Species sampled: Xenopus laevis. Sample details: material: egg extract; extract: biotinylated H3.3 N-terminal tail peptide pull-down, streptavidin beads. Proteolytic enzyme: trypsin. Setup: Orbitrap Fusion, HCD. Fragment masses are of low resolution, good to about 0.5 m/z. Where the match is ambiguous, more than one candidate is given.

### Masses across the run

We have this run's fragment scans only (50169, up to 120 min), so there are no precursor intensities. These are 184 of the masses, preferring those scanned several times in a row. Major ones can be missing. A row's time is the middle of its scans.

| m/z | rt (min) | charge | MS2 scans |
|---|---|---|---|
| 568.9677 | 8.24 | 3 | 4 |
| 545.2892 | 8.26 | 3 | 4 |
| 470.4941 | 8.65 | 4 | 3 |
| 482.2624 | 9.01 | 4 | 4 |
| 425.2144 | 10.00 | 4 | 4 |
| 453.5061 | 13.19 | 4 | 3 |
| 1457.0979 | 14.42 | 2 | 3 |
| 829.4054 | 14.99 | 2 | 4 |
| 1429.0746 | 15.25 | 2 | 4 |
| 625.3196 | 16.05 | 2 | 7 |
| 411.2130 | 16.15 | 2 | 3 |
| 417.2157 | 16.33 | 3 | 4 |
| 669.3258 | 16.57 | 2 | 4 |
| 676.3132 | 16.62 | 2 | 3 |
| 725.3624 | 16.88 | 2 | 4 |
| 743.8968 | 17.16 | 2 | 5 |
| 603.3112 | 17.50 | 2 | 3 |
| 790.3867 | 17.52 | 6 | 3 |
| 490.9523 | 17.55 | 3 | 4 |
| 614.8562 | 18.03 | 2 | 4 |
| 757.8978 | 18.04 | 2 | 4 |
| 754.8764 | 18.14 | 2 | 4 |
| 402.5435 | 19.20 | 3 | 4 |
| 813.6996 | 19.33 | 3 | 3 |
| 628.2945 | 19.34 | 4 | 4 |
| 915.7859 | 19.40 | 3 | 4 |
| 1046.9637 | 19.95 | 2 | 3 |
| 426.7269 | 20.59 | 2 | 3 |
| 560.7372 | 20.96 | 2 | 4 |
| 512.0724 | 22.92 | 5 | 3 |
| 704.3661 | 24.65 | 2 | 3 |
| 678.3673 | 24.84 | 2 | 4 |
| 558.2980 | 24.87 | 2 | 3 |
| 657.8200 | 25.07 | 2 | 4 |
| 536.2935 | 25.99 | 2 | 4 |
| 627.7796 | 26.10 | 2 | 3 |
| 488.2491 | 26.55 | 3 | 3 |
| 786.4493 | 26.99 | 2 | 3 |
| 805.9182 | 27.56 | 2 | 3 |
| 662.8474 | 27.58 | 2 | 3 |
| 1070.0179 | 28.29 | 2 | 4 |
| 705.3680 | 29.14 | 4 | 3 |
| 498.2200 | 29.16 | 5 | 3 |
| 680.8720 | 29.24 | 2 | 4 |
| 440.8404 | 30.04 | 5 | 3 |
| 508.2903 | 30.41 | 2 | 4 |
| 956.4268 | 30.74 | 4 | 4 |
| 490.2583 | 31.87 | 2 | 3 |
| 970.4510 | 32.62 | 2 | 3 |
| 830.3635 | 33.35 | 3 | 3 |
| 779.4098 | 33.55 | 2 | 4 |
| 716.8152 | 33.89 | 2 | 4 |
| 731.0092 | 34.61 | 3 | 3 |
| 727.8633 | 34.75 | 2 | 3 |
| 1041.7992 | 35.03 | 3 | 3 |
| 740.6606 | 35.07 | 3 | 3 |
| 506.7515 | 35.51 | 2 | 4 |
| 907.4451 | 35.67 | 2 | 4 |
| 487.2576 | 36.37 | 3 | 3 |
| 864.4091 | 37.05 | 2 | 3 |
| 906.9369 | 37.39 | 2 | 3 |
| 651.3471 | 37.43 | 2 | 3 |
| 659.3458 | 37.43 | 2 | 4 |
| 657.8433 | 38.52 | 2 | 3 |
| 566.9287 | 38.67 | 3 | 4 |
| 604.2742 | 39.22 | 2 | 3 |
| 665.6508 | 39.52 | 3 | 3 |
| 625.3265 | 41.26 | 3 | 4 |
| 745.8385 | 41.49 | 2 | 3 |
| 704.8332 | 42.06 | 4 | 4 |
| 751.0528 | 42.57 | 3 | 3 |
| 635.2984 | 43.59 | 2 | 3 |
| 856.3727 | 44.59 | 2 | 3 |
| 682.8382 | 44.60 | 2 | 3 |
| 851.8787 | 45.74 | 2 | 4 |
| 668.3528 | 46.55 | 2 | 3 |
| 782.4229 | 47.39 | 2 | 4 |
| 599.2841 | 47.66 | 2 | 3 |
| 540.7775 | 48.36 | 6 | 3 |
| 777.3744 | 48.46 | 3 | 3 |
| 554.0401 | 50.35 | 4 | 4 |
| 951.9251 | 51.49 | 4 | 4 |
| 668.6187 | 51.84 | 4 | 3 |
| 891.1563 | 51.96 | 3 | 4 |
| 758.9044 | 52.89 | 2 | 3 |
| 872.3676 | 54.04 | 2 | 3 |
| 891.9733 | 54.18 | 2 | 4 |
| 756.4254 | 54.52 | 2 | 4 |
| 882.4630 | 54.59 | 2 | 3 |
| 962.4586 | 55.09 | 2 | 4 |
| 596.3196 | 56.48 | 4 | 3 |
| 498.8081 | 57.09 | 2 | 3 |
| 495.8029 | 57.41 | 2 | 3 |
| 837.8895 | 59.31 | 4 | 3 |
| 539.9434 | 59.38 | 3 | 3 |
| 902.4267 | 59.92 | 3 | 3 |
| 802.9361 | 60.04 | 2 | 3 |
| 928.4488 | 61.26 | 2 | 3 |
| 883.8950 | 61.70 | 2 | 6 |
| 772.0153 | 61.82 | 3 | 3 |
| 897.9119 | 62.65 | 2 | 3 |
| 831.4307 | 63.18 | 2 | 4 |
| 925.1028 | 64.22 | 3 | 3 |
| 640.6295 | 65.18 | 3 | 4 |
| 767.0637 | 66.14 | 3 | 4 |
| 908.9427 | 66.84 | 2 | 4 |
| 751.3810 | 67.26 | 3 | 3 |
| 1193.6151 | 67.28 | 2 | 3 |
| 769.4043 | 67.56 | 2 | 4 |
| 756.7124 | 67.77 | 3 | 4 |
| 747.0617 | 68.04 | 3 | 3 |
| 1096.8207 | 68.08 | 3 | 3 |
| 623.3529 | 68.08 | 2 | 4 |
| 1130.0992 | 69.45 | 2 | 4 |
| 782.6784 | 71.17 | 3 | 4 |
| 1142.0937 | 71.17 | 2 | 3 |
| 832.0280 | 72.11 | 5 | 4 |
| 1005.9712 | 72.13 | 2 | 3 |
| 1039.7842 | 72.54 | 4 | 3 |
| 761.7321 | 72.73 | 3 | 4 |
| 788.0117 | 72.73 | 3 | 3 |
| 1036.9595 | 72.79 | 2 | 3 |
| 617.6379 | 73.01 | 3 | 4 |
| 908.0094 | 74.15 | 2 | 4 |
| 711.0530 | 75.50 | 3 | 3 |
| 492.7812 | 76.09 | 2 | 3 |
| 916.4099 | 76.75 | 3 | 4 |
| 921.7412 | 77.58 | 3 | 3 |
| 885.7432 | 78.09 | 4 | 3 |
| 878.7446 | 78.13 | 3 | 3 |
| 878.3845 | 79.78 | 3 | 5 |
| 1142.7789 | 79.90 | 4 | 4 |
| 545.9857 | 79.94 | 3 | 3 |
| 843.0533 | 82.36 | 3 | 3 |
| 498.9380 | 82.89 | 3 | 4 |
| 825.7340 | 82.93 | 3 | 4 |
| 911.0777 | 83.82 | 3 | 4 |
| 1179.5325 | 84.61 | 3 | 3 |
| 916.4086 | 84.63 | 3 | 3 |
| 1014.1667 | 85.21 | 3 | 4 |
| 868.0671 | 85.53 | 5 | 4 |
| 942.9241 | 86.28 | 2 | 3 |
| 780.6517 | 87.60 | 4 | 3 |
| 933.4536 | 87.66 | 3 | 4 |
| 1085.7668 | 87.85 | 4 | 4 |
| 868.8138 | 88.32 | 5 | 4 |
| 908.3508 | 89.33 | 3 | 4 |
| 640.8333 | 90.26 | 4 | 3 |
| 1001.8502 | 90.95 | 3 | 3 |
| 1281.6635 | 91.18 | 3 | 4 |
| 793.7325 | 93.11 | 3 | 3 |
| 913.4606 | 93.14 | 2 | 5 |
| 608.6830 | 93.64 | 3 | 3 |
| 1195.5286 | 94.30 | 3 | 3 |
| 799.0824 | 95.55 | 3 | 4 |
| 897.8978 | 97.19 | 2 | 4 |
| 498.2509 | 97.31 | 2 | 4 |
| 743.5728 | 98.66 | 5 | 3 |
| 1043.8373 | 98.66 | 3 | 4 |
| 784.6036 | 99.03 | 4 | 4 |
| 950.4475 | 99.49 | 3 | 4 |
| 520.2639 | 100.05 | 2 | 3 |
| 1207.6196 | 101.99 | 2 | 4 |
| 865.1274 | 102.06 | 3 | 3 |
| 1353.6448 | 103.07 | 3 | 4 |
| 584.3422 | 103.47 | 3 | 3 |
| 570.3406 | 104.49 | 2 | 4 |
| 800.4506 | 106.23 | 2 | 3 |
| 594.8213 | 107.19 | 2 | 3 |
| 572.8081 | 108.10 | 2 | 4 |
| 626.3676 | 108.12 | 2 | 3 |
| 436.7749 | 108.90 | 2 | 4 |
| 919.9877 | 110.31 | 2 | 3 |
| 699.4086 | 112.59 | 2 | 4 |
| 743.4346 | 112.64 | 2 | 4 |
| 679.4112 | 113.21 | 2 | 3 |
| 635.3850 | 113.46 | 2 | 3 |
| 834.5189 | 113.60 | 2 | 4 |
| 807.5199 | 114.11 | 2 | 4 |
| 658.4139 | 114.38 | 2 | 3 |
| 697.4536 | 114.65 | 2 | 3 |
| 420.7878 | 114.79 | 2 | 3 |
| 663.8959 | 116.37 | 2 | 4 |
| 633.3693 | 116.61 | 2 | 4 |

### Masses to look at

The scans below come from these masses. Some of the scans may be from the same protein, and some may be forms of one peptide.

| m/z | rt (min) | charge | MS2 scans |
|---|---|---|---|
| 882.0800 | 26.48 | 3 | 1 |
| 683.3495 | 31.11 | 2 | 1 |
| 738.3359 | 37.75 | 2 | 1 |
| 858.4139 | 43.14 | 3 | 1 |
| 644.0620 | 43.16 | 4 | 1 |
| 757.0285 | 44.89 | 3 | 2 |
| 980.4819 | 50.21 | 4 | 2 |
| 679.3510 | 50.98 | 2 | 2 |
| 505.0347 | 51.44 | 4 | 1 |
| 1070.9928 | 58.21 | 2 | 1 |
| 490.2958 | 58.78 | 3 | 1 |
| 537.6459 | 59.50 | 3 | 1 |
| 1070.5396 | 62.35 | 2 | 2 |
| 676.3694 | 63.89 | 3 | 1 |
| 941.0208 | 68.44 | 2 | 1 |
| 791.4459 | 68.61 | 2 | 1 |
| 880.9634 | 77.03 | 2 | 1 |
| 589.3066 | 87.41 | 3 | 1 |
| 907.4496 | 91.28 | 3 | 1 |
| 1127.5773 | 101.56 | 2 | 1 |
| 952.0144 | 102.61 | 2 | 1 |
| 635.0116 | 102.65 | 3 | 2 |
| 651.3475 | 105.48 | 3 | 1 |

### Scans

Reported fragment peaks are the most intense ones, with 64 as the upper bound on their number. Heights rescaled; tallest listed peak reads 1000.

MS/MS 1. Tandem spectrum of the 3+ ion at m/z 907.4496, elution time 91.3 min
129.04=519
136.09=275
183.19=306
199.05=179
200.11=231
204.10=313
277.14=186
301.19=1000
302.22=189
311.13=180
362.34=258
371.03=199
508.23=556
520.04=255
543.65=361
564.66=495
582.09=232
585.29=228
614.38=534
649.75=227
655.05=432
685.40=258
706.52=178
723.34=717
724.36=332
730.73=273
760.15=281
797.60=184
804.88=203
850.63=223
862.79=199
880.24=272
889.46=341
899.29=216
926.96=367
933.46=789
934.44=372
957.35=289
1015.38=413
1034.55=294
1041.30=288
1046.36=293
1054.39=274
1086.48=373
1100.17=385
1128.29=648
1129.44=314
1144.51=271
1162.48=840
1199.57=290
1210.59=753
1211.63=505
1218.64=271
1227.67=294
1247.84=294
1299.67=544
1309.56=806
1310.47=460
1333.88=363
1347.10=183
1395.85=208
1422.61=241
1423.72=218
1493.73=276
Ion assignments: y2 (204.10), y3 (301.19), y6 (685.40), y11 (1162.48), y12 (1309.56), y13 (1422.61), y14 (1493.73), y19²⁺ (1046.36), y20²⁺ (1128.29), b8 (1015.38), b8²⁺ (508.23), b9²⁺ (564.66), b10 (1227.67), b10²⁺ (614.38), b11²⁺ (649.75), b12²⁺ (706.52), b21²⁺ (1210.59), y1-H2O (129.04), b3-H2O (311.13), a2 (200.11), a10 (1199.57), y18³⁺ or y12²⁺ (655.05), imm. Y (136.09), y12 M+1 (1310.47), y13 M+1 (1423.72)
Suggested sequence: NITHYEEQLVALFGSSMDLRDPGK
Confidence: highly likely, 90%
Source protein: cAMP-dependent protein kinase type II-alpha regulatory subunit (XELAEV_18025923mg, A0A974D396)

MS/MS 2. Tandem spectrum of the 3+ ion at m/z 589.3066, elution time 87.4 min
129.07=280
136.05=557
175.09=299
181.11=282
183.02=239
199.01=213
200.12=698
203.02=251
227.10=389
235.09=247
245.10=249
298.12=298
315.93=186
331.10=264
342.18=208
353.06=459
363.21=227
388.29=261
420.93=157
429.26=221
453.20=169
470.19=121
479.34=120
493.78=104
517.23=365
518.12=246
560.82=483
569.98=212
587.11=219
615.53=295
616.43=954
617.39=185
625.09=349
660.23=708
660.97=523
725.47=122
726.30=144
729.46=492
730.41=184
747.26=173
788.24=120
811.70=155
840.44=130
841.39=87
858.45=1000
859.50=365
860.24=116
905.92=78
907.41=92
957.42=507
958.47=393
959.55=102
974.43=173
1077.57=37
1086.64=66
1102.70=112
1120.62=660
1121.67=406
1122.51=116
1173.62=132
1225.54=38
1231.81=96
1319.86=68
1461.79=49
Ion assignments: y3 (388.29), y4 (517.23), y5 (616.43), y6 (729.46), y7 (858.45), y8 (957.42), y8²⁺ (479.34), y9 (1120.62), y9²⁺ (560.82), y11 (1319.86), y11²⁺ (660.23), y12²⁺ (726.30), b2 (245.10), b3 (315.93), y1-H2O (129.07), y7-H2O (840.44), y7-H2O²⁺ (420.93), b2-H2O (227.10), b3-H2O (298.12), y10²⁺ or b11²⁺ (625.09), imm. Y (136.05), y5 M+1 (617.39), y6 M+1 (730.41), y7-H2O M+1 (841.39), y7 M+1 (859.50), y8 M+1 (958.47), y9 M+1 (1121.67)
Suggested sequence: EDAMAQYVELVEKLK
Confidence: almost certain, 99%
Source protein: Acyl-CoA-binding domain-containing protein 5 (dbi.S, Q6GND4)

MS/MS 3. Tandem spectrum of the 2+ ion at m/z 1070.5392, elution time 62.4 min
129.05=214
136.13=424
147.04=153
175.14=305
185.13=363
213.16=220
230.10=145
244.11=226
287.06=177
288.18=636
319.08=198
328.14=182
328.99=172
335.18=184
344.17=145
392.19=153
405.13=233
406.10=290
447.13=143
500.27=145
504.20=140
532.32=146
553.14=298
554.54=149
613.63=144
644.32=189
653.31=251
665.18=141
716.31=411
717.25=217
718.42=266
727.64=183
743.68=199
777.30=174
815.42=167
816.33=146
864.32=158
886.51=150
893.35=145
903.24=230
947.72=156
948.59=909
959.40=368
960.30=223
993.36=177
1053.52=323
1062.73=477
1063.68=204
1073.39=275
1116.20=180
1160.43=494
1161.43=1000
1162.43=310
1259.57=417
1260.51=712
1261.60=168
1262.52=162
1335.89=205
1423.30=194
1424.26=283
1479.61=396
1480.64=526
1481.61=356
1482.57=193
Ion assignments: nothing assigned
Suggested sequence: unassigned

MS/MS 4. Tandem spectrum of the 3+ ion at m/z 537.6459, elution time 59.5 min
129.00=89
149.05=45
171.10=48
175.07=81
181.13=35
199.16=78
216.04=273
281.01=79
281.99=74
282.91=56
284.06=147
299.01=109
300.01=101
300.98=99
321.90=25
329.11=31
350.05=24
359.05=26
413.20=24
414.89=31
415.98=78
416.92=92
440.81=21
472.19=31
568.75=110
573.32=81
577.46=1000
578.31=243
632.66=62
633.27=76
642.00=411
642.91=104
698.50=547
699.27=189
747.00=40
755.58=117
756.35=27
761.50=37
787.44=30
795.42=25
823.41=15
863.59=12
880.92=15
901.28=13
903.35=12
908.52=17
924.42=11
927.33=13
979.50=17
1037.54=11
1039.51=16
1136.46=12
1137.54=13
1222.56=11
Ion assignments: y1 (175.07), y3 (359.05), y5 (573.32), y7 (787.44), y10²⁺ (577.46), y11²⁺ (642.00), y12²⁺ (698.50), y13²⁺ (755.58), b2 (216.04), b3 (329.11), b2-NH3 (199.16), y10-NH3²⁺ or y10-H2O²⁺ (568.75)
Suggested sequence: TNIEPLRVDTLIAR
Confidence: almost certain, 99%
Source protein: Biotin--protein ligase (hlcs.L, A0A1L8HCG6)

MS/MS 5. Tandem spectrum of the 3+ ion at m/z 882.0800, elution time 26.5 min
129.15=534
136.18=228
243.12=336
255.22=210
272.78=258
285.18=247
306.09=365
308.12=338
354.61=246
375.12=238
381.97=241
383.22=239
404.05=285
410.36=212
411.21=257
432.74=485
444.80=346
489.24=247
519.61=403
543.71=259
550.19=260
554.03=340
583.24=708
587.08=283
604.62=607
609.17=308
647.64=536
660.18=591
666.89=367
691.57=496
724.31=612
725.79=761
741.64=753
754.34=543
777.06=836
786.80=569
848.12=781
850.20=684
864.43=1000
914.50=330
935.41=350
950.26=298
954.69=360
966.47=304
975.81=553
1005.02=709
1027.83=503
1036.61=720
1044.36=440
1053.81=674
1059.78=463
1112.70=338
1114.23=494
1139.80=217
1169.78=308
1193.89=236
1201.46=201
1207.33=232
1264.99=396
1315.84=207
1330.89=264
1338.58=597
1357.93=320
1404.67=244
Ion assignments: nothing assigned
Suggested sequence: unassigned

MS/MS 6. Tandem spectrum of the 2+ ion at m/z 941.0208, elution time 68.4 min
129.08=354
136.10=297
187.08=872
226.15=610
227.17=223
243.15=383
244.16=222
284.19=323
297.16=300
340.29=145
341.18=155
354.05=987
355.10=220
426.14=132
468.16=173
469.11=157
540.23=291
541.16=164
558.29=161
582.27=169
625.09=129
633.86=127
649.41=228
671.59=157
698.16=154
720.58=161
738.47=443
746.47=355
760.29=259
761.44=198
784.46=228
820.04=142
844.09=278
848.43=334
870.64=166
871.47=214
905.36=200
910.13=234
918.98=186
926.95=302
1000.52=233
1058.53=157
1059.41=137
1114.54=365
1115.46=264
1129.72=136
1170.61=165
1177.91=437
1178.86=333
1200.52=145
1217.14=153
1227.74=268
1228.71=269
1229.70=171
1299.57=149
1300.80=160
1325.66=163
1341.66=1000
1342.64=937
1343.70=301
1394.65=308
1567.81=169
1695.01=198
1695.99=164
Ion assignments: y2 (187.08), y5 (540.23), y12 (1299.57), b3 (284.19), b6 (582.27), b10 (1000.52), b11 (1114.54), b12 (1227.74), b13 (1341.66), b13²⁺ (671.59), b16 (1695.01), b16²⁺ (848.43), y3-H2O (297.16), y4-NH3 (426.14), b11 M+1 (1115.46), b13 M+1 (1342.64), b16 M+1 (1695.99)
Suggested sequence: IGLLGQPAHLNINPQQPA
Confidence: highly likely, 90%
Source protein: Inositol 1,4,5-trisphosphate receptor (LOC108714625, A0A8J1MY62)

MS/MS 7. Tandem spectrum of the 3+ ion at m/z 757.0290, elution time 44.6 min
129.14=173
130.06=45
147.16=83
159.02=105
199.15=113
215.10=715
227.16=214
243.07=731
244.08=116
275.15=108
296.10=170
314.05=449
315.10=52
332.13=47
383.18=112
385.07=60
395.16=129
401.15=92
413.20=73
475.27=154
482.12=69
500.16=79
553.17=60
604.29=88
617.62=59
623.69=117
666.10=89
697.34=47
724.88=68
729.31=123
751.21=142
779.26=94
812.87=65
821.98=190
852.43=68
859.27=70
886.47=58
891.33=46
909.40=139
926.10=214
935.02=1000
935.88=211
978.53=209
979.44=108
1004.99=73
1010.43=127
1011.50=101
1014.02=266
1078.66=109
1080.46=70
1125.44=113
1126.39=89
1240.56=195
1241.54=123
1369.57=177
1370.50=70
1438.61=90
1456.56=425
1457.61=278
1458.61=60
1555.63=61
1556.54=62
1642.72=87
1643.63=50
Ion assignments: y1 (147.16), y2 (275.15), y4 (475.27), y5 (604.29), y7 (852.43), y8 (909.40), y9 (1010.43), y10 (1125.44), y11 (1240.56), y12 (1369.57), y13 (1456.56), y13²⁺ (729.31), y14 (1555.63), y15 (1642.72), y15²⁺ (821.98), y16²⁺ (886.47), y17²⁺ (935.02), y17³⁺ (623.69), y18²⁺ (978.53), y19²⁺ (1014.02), y20²⁺ (1078.66), b2 (243.07), b3 (314.05), b4 (401.15), y8-H2O (891.33), y13-H2O (1438.61), y15-H2O²⁺ (812.87), y19-H2O²⁺ (1004.99), b3-H2O (296.10), b4-H2O (383.18), a2 (215.10), y9 M+1 (1011.50), y10 M+1 (1126.39), y11 M+1 (1241.54), y12 M+1 (1370.50), y13 M+1 (1457.61), y14 M+1 (1556.54), y15 M+1 (1643.63)
Suggested sequence: LEASPESVSEDDTGTFESLKK
Confidence: almost certain, 99%
Source protein: Biotin--protein ligase (hlcs.L, A0A1L8HCG6)

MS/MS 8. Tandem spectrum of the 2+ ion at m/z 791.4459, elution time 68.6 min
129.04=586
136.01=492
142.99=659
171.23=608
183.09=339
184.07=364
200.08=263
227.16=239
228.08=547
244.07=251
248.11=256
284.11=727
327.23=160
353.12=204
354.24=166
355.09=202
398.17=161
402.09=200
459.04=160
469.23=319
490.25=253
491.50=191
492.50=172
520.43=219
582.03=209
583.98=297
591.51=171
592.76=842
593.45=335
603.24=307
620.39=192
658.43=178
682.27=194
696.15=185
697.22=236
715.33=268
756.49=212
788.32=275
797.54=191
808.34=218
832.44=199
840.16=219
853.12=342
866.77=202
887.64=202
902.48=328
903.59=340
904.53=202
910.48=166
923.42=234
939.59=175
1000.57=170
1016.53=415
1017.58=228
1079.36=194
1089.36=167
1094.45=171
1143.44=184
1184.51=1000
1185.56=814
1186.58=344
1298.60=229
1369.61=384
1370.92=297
Ion assignments: y2 (248.11), y4 (490.25), y5 (603.24), y8 (902.48), y9 (1016.53), y11 (1184.51), y11²⁺ (592.76), y12 (1298.60), b2 (171.23), b3 (284.11), b4 (398.17), y1-H2O (129.04), a2 (142.99), y9 M+1 (1017.58), y11 M+1 (1185.56)
Suggested sequence: AVLNPANADILIETK
Confidence: almost certain, 99%
Source protein: Inositol 1,4,5-trisphosphate receptor (LOC108714625, A0A8J1MY62)

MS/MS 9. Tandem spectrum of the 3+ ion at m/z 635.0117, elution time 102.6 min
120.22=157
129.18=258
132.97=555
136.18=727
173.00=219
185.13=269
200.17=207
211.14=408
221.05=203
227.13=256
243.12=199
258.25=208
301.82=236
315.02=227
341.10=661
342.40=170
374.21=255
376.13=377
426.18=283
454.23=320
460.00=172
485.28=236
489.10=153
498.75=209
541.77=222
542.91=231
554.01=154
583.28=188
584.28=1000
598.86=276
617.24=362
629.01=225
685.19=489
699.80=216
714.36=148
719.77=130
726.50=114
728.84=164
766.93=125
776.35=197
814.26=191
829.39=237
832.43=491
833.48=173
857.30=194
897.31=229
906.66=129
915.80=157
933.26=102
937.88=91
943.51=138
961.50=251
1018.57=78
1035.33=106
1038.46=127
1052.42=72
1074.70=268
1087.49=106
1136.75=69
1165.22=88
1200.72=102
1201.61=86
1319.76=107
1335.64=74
Ion assignments: y3 (374.21), y5 (584.28), y6 (685.19), y7 (832.43), y8 (961.50), y9 (1074.70), b3 (376.13), b4 (489.10), b7 (829.39), b11 (1319.76), y8-H2O (943.51), b2-H2O (211.14), precursor-H2O³⁺ (629.01), y7 M+1 (833.48)
Suggested sequence: LDFLPENIEFTPIVQK
Confidence: almost certain, 99%
Source protein: Reticulon (XELAEV_18026089mg, A0A974HII8)

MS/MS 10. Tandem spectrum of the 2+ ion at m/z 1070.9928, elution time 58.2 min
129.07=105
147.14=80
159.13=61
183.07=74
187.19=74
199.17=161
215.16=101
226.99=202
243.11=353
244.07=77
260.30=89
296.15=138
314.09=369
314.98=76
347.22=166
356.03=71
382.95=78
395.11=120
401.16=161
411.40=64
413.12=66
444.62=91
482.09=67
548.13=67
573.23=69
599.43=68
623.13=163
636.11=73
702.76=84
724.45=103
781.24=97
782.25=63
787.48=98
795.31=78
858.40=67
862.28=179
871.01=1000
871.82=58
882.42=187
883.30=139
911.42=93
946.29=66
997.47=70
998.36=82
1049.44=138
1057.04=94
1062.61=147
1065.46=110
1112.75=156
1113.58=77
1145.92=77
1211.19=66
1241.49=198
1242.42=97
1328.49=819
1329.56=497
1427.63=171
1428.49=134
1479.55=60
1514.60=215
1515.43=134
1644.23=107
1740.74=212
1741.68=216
Compared with scan 7, this peptide measures about 128.09 Da lighter. Recurring here: that scan's b2, b3, b4 and y1. Shifted by that mass: scan 7's y4 to 347.22 (y3 here), y7 to 724.45 (y6 here), y8 to 781.24 (y7 here), y10 to 997.47 (y9 here), y12 to 1241.49 (y11 here).
Ion assignments: y1 (147.14), y2 (260.30), y3 (347.22), y6 (724.45), y7 (781.24), y9 (997.47), y11 (1241.49), y12 (1328.49), y13 (1427.63), y14 (1514.60), y16 (1740.74), y16²⁺ (871.01), b2 (243.11), b3 (314.09), b4 (401.16), y1-H2O (129.07), b3-H2O (296.15), b8-H2O (795.31), a2 (215.16), y8 or b9-H2O (882.42), y7 M+1 (782.25), y11 M+1 (1242.42), y12 M+1 (1329.56), y13 M+1 (1428.49), y14 M+1 (1515.43), y16 M+1 (1741.68)
Suggested sequence: LEASPESVSEDDTGTFESLK
Confidence: almost certain, 99%
Source protein: Biotin--protein ligase (hlcs.L, A0A1L8HCG6)

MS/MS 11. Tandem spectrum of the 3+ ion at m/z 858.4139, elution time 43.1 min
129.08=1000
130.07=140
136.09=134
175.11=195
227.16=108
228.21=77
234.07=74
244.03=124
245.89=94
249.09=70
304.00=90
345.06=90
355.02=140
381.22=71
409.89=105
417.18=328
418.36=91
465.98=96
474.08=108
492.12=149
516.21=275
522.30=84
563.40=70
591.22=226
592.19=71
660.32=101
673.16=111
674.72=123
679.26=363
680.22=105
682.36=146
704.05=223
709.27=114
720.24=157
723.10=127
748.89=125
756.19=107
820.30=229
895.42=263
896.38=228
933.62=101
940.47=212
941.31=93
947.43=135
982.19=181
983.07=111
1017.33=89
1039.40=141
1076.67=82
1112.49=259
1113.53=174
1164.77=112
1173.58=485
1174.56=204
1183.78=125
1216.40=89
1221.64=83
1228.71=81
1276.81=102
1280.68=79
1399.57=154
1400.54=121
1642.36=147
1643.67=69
Ion assignments: y1 (175.11), y2 (304.00), y3 (417.18), y4 (516.21), y5 (679.26), y7 (940.47), y9 (1112.49), y12 (1399.57), y20²⁺ (1173.58), b4²⁺ (227.16), b7²⁺ (409.89), y21-H2O²⁺ (1228.71), imm. Y (136.09), y3 M+1 (418.36), y5 M+1 (680.22), y7 M+1 (941.31), y9 M+1 (1113.53), y12 M+1 (1400.54)
Suggested sequence: VKPQEHVIDQGDDGDNFYVIER
Confidence: almost certain, 99%
Source protein: a variant or close relative of cAMP-dependent protein kinase type II-alpha regulatory subunit (XELAEV_18025923mg, A0A974D396)

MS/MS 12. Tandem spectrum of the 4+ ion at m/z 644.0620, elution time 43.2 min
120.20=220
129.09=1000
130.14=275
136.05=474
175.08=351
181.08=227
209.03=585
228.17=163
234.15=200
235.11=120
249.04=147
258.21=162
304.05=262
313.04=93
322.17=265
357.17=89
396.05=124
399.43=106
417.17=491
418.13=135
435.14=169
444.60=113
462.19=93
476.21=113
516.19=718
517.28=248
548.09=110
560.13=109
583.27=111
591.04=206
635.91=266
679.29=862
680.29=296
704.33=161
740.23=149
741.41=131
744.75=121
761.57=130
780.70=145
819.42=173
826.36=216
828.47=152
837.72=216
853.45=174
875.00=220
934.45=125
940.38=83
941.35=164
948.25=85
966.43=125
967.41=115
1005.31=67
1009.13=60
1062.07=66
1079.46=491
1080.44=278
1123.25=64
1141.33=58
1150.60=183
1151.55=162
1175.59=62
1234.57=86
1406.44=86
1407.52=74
The same neutral mass as scan 11, at another charge and at about the same time. The peaks in common include scan 11's y1, y2, y3, y4, y5 and y7.
Ion assignments: y1 (175.08), y2 (304.05), y3 (417.17), y3²⁺ (209.03), y4 (516.19), y5 (679.29), y6 (826.36), y7 (940.38), b2 (228.17), b16³⁺ (583.27), b17²⁺ (948.25), b19²⁺ (1079.46), b4-H2O (435.14), imm. Y (136.05), y3 M+1 (418.13), y4 M+1 (517.28), y5 M+1 (680.29)
Suggested sequence: VKPQEHVIDQGDDGDNFYVIER
Confidence: highly likely, 90%
Source protein: a variant or close relative of cAMP-dependent protein kinase type II-alpha regulatory subunit (XELAEV_18025923mg, A0A974D396)

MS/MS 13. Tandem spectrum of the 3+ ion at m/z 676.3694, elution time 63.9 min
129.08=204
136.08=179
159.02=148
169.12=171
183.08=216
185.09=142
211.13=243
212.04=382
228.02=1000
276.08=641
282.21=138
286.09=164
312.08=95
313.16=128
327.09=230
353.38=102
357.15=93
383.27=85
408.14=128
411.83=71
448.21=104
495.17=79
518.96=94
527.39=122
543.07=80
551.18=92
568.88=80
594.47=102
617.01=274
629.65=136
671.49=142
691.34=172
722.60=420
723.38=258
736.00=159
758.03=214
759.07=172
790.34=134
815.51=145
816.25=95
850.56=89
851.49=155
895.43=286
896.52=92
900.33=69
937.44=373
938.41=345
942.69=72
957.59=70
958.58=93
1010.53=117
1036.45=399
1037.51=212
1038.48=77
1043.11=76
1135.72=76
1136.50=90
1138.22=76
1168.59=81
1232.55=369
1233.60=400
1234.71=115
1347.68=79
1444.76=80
Ion assignments: y2 (276.08), y6 (691.34), y7 (790.34), y8 (937.44), y9 (1036.45), y9²⁺ (518.96), y10 (1135.72), y11 (1232.55), y11²⁺ (617.01), y11³⁺ (411.83), y13²⁺ (722.60), y14²⁺ (758.03), y15²⁺ (815.51), y17²⁺ (900.33), y18²⁺ (957.59), b2 (228.02), b3 (327.09), b5-H2O (495.17), y9 M+1 (1037.51)
Suggested sequence: LNVADAPNPVVFVATKDTR
Confidence: almost certain, 99%
Source protein: Metastasis-associated protein MTA2 (XELAEV_18022251mg, A0A974D313)

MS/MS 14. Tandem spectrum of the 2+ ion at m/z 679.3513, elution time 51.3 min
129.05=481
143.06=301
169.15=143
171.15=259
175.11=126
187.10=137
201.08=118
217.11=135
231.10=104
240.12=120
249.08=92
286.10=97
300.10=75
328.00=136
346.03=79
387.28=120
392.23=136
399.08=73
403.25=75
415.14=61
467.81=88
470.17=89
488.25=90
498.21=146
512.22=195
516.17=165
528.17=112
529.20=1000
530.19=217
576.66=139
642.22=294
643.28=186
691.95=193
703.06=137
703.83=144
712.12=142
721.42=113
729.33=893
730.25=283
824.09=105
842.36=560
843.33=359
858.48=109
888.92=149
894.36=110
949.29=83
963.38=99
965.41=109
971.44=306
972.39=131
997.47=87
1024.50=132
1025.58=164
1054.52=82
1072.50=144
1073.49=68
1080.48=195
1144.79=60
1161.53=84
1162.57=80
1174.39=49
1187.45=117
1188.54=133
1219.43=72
Ion assignments: y1 (175.11), y4 (529.20), y5 (642.22), y6 (729.33), y7 (842.36), y8 (971.44), y9 (1072.50), y10 (1187.45), b2 (171.15), b3 (286.10), b5 (516.17), b10 (1054.52), y3-NH3 (415.14), y4-NH3 (512.22), b5-H2O (498.21), a2 (143.06), a5 (488.25), y4 M+1 (530.19), y6 M+1 (730.25), y7 M+1 (843.33), y8 M+1 (972.39), y9 M+1 (1073.49)
Suggested sequence: GLDTEISIPQER
Confidence: almost certain, 99%
Source protein: Reticulon (XELAEV_18026089mg, A0A974HII8)

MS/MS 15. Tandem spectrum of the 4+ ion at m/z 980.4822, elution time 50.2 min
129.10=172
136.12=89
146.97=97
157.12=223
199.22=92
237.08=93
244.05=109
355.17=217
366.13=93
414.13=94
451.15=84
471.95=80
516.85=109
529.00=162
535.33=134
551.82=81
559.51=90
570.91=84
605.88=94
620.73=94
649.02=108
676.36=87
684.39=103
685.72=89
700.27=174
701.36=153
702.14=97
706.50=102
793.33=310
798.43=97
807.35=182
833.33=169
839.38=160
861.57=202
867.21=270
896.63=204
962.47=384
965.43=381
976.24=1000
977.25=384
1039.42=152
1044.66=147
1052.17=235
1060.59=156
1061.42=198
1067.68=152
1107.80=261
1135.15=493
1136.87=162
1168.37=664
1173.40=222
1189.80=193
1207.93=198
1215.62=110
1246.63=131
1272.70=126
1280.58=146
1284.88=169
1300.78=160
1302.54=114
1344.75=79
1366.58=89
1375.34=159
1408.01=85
Ion assignments: y1 (146.97), y3 (355.17), y6 (700.27), y14²⁺ (793.33), y20²⁺ (1135.15), y23³⁺ (867.21), b9 (1060.59), b10 (1173.40), b20²⁺ (1168.37), y1-H2O (129.10), a2 (157.12), precursor-H2O⁴⁺ (976.24), imm. Y (136.12)
Suggested sequence: ALDQFKEEVIFSDKGYVVEHPTSQQETISEEHAK
Confidence: highly likely, 90%
Source protein: Reticulon (XELAEV_18026089mg, A0A974HII8)

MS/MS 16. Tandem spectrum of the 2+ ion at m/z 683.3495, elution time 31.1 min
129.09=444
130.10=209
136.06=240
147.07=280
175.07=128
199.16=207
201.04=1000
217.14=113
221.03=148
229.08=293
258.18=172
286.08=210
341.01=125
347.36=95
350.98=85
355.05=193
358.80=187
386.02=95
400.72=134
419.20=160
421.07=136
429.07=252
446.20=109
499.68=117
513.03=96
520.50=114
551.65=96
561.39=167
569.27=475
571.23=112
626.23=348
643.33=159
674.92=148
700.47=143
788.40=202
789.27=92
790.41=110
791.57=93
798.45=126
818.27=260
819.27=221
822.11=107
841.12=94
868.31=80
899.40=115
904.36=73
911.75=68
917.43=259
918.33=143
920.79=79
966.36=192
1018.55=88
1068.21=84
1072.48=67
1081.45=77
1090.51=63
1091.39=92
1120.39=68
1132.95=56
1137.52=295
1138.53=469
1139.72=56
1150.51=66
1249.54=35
Ion assignments: y1 (147.07), y4 (446.20), y5 (561.39), y7 (788.40), y8 (917.43), y10 (1137.52), y10²⁺ (569.27), y11²⁺ (626.23), b2 (229.08), b3 (286.08), b10 (1090.51), y1-H2O (129.09), y8-H2O (899.40), y10-NH3 (1120.39), b10-H2O (1072.48), a2 (201.04), a4 (421.07), a3 or y2-H2O (258.18), imm. Y (136.06), y7 M+1 (789.27), y8 M+1 (918.33)
Suggested sequence: DIGYEVKDVAEK
Confidence: almost certain, 99%
Source protein: Reticulon (XELAEV_18026089mg, A0A974HII8)

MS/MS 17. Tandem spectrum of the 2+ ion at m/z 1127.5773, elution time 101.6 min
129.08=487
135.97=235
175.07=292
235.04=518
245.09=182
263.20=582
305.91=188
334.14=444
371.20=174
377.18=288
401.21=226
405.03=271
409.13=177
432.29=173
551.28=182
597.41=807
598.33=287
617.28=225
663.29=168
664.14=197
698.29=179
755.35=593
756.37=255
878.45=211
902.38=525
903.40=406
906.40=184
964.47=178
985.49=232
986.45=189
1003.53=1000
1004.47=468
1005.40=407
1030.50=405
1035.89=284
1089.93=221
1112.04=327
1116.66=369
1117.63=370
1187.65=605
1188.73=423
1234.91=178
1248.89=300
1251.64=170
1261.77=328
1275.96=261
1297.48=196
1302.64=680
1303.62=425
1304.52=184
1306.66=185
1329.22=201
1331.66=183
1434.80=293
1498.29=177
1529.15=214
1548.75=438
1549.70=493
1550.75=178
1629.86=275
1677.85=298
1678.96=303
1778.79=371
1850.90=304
Ion assignments: y1 (175.07), y3 (401.21), y5 (597.41), y6 (698.29), y7 (755.35), y8 (902.38), y9 (1003.53), y10 (1116.66), y11 (1187.65), y12 (1302.64), y14 (1548.75), y15 (1677.85), y16 (1778.79), b2 (263.20), b3 (334.14), b4 (405.03), b12 (1251.64), y9-H2O (985.49), b2-H2O (245.09), a2 (235.04), a4 (377.18), imm. Y (135.97), y5 M+1 (598.33), y7 M+1 (756.37), y9 M+1 (1004.47), y11 M+1 (1188.73), y12 M+1 (1303.62), y14 M+1 (1549.70), y15 M+1 (1678.96)
Suggested sequence: VYAAATEDMDALTFGTPVLLR
Confidence: almost certain, 99%
Source protein: Flap endonuclease 1-A (fen1-a, P70040) (or a close relative)

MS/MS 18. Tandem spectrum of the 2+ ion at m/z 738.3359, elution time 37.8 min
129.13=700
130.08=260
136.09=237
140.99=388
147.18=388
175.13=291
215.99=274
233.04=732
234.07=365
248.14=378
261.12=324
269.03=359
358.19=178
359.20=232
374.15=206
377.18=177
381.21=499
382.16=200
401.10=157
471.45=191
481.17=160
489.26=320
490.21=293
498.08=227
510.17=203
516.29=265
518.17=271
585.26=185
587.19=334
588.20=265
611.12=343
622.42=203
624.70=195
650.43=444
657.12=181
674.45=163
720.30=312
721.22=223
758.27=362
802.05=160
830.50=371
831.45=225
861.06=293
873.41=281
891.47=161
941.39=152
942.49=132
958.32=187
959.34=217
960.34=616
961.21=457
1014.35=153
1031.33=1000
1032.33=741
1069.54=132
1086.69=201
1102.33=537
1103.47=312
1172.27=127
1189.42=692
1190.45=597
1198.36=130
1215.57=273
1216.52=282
Ion assignments: y1 (147.18), y3 (381.21), y4 (510.17), y5 (611.12), y6 (758.27), y7 (873.41), y8 (960.34), y9 (1031.33), y10 (1102.33), y11 (1189.42), b4 (374.15), y1-H2O (129.13), y2-H2O (215.99), y9-NH3 (1014.35), b2-H2O (140.99), b3-H2O (269.03), b6-H2O (498.08), b7-H2O (585.26), b6 or y9²⁺ (516.29), y8 M+1 (961.21), y9 M+1 (1032.33), y10 M+1 (1103.47), y11 M+1 (1190.45)
Suggested sequence: GTQSAASDFTEFSK
Confidence: almost certain, 99%
Source protein: Reticulon (XELAEV_18026089mg, A0A974HII8)

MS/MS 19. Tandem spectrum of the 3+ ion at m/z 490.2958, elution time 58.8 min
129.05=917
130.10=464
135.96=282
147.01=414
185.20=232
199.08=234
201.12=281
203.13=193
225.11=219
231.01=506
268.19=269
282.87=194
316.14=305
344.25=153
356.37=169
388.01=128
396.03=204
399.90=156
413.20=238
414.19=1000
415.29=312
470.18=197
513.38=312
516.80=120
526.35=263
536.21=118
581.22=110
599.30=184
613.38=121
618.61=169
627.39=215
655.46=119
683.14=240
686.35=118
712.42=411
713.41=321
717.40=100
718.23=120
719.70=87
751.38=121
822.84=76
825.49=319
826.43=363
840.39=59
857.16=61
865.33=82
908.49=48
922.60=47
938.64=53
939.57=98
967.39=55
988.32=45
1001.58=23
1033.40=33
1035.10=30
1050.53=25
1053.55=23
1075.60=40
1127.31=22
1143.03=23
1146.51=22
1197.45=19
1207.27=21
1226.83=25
Ion assignments: y1 (147.01), y4 (414.19), y5 (513.38), y7 (712.42), y8 (825.49), y8²⁺ (413.20), y9 (938.64), y10²⁺ (526.35), y12²⁺ (627.39), y1-H2O (129.05), y4 M+1 (415.29)
Suggested sequence: NTSDLILAKVPGLK
Confidence: almost certain, 99%
Source protein: Reticulon (XELAEV_18026089mg, A0A974HII8)

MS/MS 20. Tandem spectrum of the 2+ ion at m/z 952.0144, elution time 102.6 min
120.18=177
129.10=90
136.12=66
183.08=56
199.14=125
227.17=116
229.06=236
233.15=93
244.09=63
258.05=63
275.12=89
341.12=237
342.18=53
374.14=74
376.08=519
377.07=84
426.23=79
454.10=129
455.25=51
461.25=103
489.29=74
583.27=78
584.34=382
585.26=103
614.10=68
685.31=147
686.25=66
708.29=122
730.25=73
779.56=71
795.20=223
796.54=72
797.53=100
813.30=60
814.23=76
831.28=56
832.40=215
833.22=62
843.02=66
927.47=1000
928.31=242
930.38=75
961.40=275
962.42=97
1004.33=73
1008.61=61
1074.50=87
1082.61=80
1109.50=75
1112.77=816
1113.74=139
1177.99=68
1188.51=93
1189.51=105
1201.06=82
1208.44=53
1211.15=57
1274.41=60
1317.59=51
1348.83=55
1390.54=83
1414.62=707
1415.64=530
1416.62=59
Same neutral mass as scan 9, at another charge and at about the same time. Shared peaks include that scan's b3, b4, y3, y5, y6, y7, y8 and y9.
Ion assignments: y2 (275.12), y3 (374.14), y5 (584.34), y6 (685.31), y7 (832.40), y8 (961.40), y9 (1074.50), y10 (1188.51), y11 (1317.59), y12 (1414.62), y12²⁺ (708.29), b2 (229.06), b3 (376.08), b4 (489.29), b12 (1416.62), y1-H2O (129.10), y2-NH3 (258.05), a4 (461.25), imm. F (120.18), b3 M+1 (377.07), y5 M+1 (585.26), y6 M+1 (686.25), y7 M+1 (833.22), y8 M+1 (962.42), y12 M+1 (1415.64)
Suggested sequence: LDFLPENIEFTPIVQK
Confidence: almost certain, 99%
Source protein: Reticulon (XELAEV_18026089mg, A0A974HII8)

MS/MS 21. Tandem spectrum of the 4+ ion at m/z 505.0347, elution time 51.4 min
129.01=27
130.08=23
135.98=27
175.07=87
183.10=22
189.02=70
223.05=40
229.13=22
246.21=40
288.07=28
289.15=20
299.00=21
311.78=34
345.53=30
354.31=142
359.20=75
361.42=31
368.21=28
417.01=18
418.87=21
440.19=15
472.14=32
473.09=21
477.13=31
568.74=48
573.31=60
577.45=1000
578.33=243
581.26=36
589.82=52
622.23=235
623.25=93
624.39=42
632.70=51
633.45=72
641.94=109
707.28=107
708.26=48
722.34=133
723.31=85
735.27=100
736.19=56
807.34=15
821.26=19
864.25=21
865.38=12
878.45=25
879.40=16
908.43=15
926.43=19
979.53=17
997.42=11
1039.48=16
Relative to scan 4, this peptide measures about 406.19 Da heavier. Recurring here: that scan's y1, y3, y5, y10²⁺ and y11²⁺. Shifted by that mass: scan 4's b2 to 622.23 (b5 here), b3 to 735.27 (b6 here).
Ion assignments: y1 (175.07), y2 (246.21), y3 (359.20), y5 (573.31), y10²⁺ (577.45), y11²⁺ (641.94), b5 (622.23), b5²⁺ (311.78), b6 (735.27), b6²⁺ (368.21), b7 (864.25), y2-NH3 (229.13), a2 (223.05), a6 (707.28), imm. Y (135.98), b5 M+1 (623.25), b6 M+1 (736.19), b7 M+1 (865.38)
Suggested sequence: SYRTNIEPLRVDTLIAR
Confidence: almost certain, 99%
Source protein: Biotin--protein ligase (hlcs.L, A0A1L8HCG6)

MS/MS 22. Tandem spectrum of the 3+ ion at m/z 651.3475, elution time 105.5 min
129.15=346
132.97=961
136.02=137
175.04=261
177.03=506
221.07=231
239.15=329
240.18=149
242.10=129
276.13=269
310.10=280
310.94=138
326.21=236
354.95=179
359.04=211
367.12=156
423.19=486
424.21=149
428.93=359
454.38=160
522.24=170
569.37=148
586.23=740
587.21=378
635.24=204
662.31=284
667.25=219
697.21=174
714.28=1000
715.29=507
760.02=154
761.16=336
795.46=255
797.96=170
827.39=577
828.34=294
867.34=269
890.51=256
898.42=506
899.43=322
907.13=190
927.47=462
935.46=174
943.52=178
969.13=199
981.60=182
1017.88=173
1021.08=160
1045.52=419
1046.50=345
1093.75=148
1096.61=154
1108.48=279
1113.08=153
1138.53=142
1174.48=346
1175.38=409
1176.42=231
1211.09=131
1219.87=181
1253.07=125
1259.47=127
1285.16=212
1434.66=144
Ion assignments: y1 (175.04), y2 (276.13), y3 (423.19), y4 (586.23), y5 (714.28), y6 (827.39), y7 (898.42), y8 (1045.52), y9 (1174.48), b2²⁺ (129.15), b8²⁺ (454.38), y5-NH3 (697.21), b2-H2O (239.15), b6-NH3 (662.31), b10-NH3 (1108.48), a3 (326.21), imm. Y (136.02), y3 M+1 (424.21), y4 M+1 (587.21), y5 M+1 (715.29), y6 M+1 (828.34), y7 M+1 (899.43), y8 M+1 (1046.50)
Suggested sequence: QKPPDLVEFAIQYFTR
Confidence: almost certain, 99%
Source protein: cAMP-dependent protein kinase type II-alpha regulatory subunit (XELAEV_18025923mg, A0A974D396)

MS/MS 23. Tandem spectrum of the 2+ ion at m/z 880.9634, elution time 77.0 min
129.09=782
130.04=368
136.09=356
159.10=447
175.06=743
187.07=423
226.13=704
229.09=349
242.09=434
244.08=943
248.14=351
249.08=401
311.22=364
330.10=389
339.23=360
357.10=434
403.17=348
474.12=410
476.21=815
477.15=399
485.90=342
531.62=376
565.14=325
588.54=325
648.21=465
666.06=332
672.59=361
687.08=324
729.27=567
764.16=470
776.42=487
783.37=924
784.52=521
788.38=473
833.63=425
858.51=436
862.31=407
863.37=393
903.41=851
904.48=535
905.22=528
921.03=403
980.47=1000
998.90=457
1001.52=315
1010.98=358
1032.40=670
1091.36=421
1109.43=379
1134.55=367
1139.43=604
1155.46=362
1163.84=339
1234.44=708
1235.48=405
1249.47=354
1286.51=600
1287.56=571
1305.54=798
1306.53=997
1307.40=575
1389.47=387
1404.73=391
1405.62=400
Ion assignments: y1 (175.06), y3 (403.17), y8 (903.41), y9 (1032.40), y11 (1234.44), y12 (1305.54), y13 (1404.73), b3 (244.08), b4 (357.10), b8 (729.27), imm. W (159.10), y8 M+1 (904.48), y11 M+1 (1235.48), y13 M+1 (1405.62)
Suggested sequence: AATIVATTEGSLWGLDR
Confidence: almost certain, 99%
Source protein: a variant or close relative of cAMP-dependent protein kinase type II-alpha regulatory subunit (XELAEV_18025923mg, A0A974D396)

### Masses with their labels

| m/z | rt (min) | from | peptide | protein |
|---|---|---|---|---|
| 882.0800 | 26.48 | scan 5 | unlabelled | - |
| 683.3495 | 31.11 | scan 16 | DIGYEVKDVAEK | Reticulon (A0A974HII8) |
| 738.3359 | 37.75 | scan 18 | GTQSAASDFTEFSK | Reticulon (A0A974HII8) |
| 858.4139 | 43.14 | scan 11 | VKPQEHVIDQGDDGDNFYVIER | a variant or close relative of cAMP-dependent protein kinase type II-alpha regulatory subunit (A0A974D396) |
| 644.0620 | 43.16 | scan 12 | VKPQEHVIDQGDDGDNFYVIER | a variant or close relative of cAMP-dependent protein kinase type II-alpha regulatory subunit (A0A974D396) |
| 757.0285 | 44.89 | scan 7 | LEASPESVSEDDTGTFESLKK | hlcs.L |
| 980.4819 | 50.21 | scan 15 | ALDQFKEEVIFSDKGYVVEHPTSQQETISEEHAK | Reticulon (A0A974HII8) |
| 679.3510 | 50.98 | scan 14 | GLDTEISIPQER | Reticulon (A0A974HII8) |
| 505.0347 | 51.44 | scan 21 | SYRTNIEPLRVDTLIAR | hlcs.L |
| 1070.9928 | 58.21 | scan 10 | LEASPESVSEDDTGTFESLK | hlcs.L |
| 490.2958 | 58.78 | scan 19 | NTSDLILAKVPGLK | Reticulon (A0A974HII8) |
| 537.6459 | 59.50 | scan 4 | TNIEPLRVDTLIAR | hlcs.L |
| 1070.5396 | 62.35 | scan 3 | unlabelled | - |
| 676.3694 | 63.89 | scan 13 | LNVADAPNPVVFVATKDTR | Metastasis-associated protein MTA2 (A0A974D313) |
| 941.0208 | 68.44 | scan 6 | IGLLGQPAHLNINPQQPA | Inositol 1,4,5-trisphosphate receptor (A0A8J1MY62) |
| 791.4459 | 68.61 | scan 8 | AVLNPANADILIETK | Inositol 1,4,5-trisphosphate receptor (A0A8J1MY62) |
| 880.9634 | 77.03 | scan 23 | AATIVATTEGSLWGLDR | a variant or close relative of cAMP-dependent protein kinase type II-alpha regulatory subunit (A0A974D396) |
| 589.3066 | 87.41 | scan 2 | EDAMAQYVELVEKLK | dbi.S |
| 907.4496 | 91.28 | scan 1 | NITHYEEQLVALFGSSMDLRDPGK | cAMP-dependent protein kinase type II-alpha regulatory subunit (A0A974D396) |
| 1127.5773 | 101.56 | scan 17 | VYAAATEDMDALTFGTPVLLR | fen1-a (or a close relative) |
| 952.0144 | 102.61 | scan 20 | LDFLPENIEFTPIVQK | Reticulon (A0A974HII8) |
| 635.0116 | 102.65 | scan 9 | LDFLPENIEFTPIVQK | Reticulon (A0A974HII8) |
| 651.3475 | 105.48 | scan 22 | QKPPDLVEFAIQYFTR | cAMP-dependent protein kinase type II-alpha regulatory subunit (A0A974D396) |

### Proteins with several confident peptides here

- Scans 1, 11, 12, 22 and 23: 4 peptides of cAMP-dependent protein kinase type II-alpha regulatory subunit (XELAEV_18025923mg, A0A974D396) or of its close relatives.
- Scans 4, 7, 10 and 21: 4 peptides of Biotin--protein ligase (hlcs.L, A0A1L8HCG6). These scans cover residues 463-483 and 751-767 of its 853 residues.
- Scans 6 and 8: 2 peptides of Inositol 1,4,5-trisphosphate receptor (LOC108714625, A0A8J1MY62). These scans cover residues 655-669 and 2725-2742 of its 2742 residues.
- Scans 9, 14, 15, 16, 18, 19 and 20: 6 peptides of Reticulon (XELAEV_18026089mg, A0A974HII8). These scans cover residues 208-241, 288-299, 574-587, 682-693, 756-771 and 1007-1020 of its 1024 residues.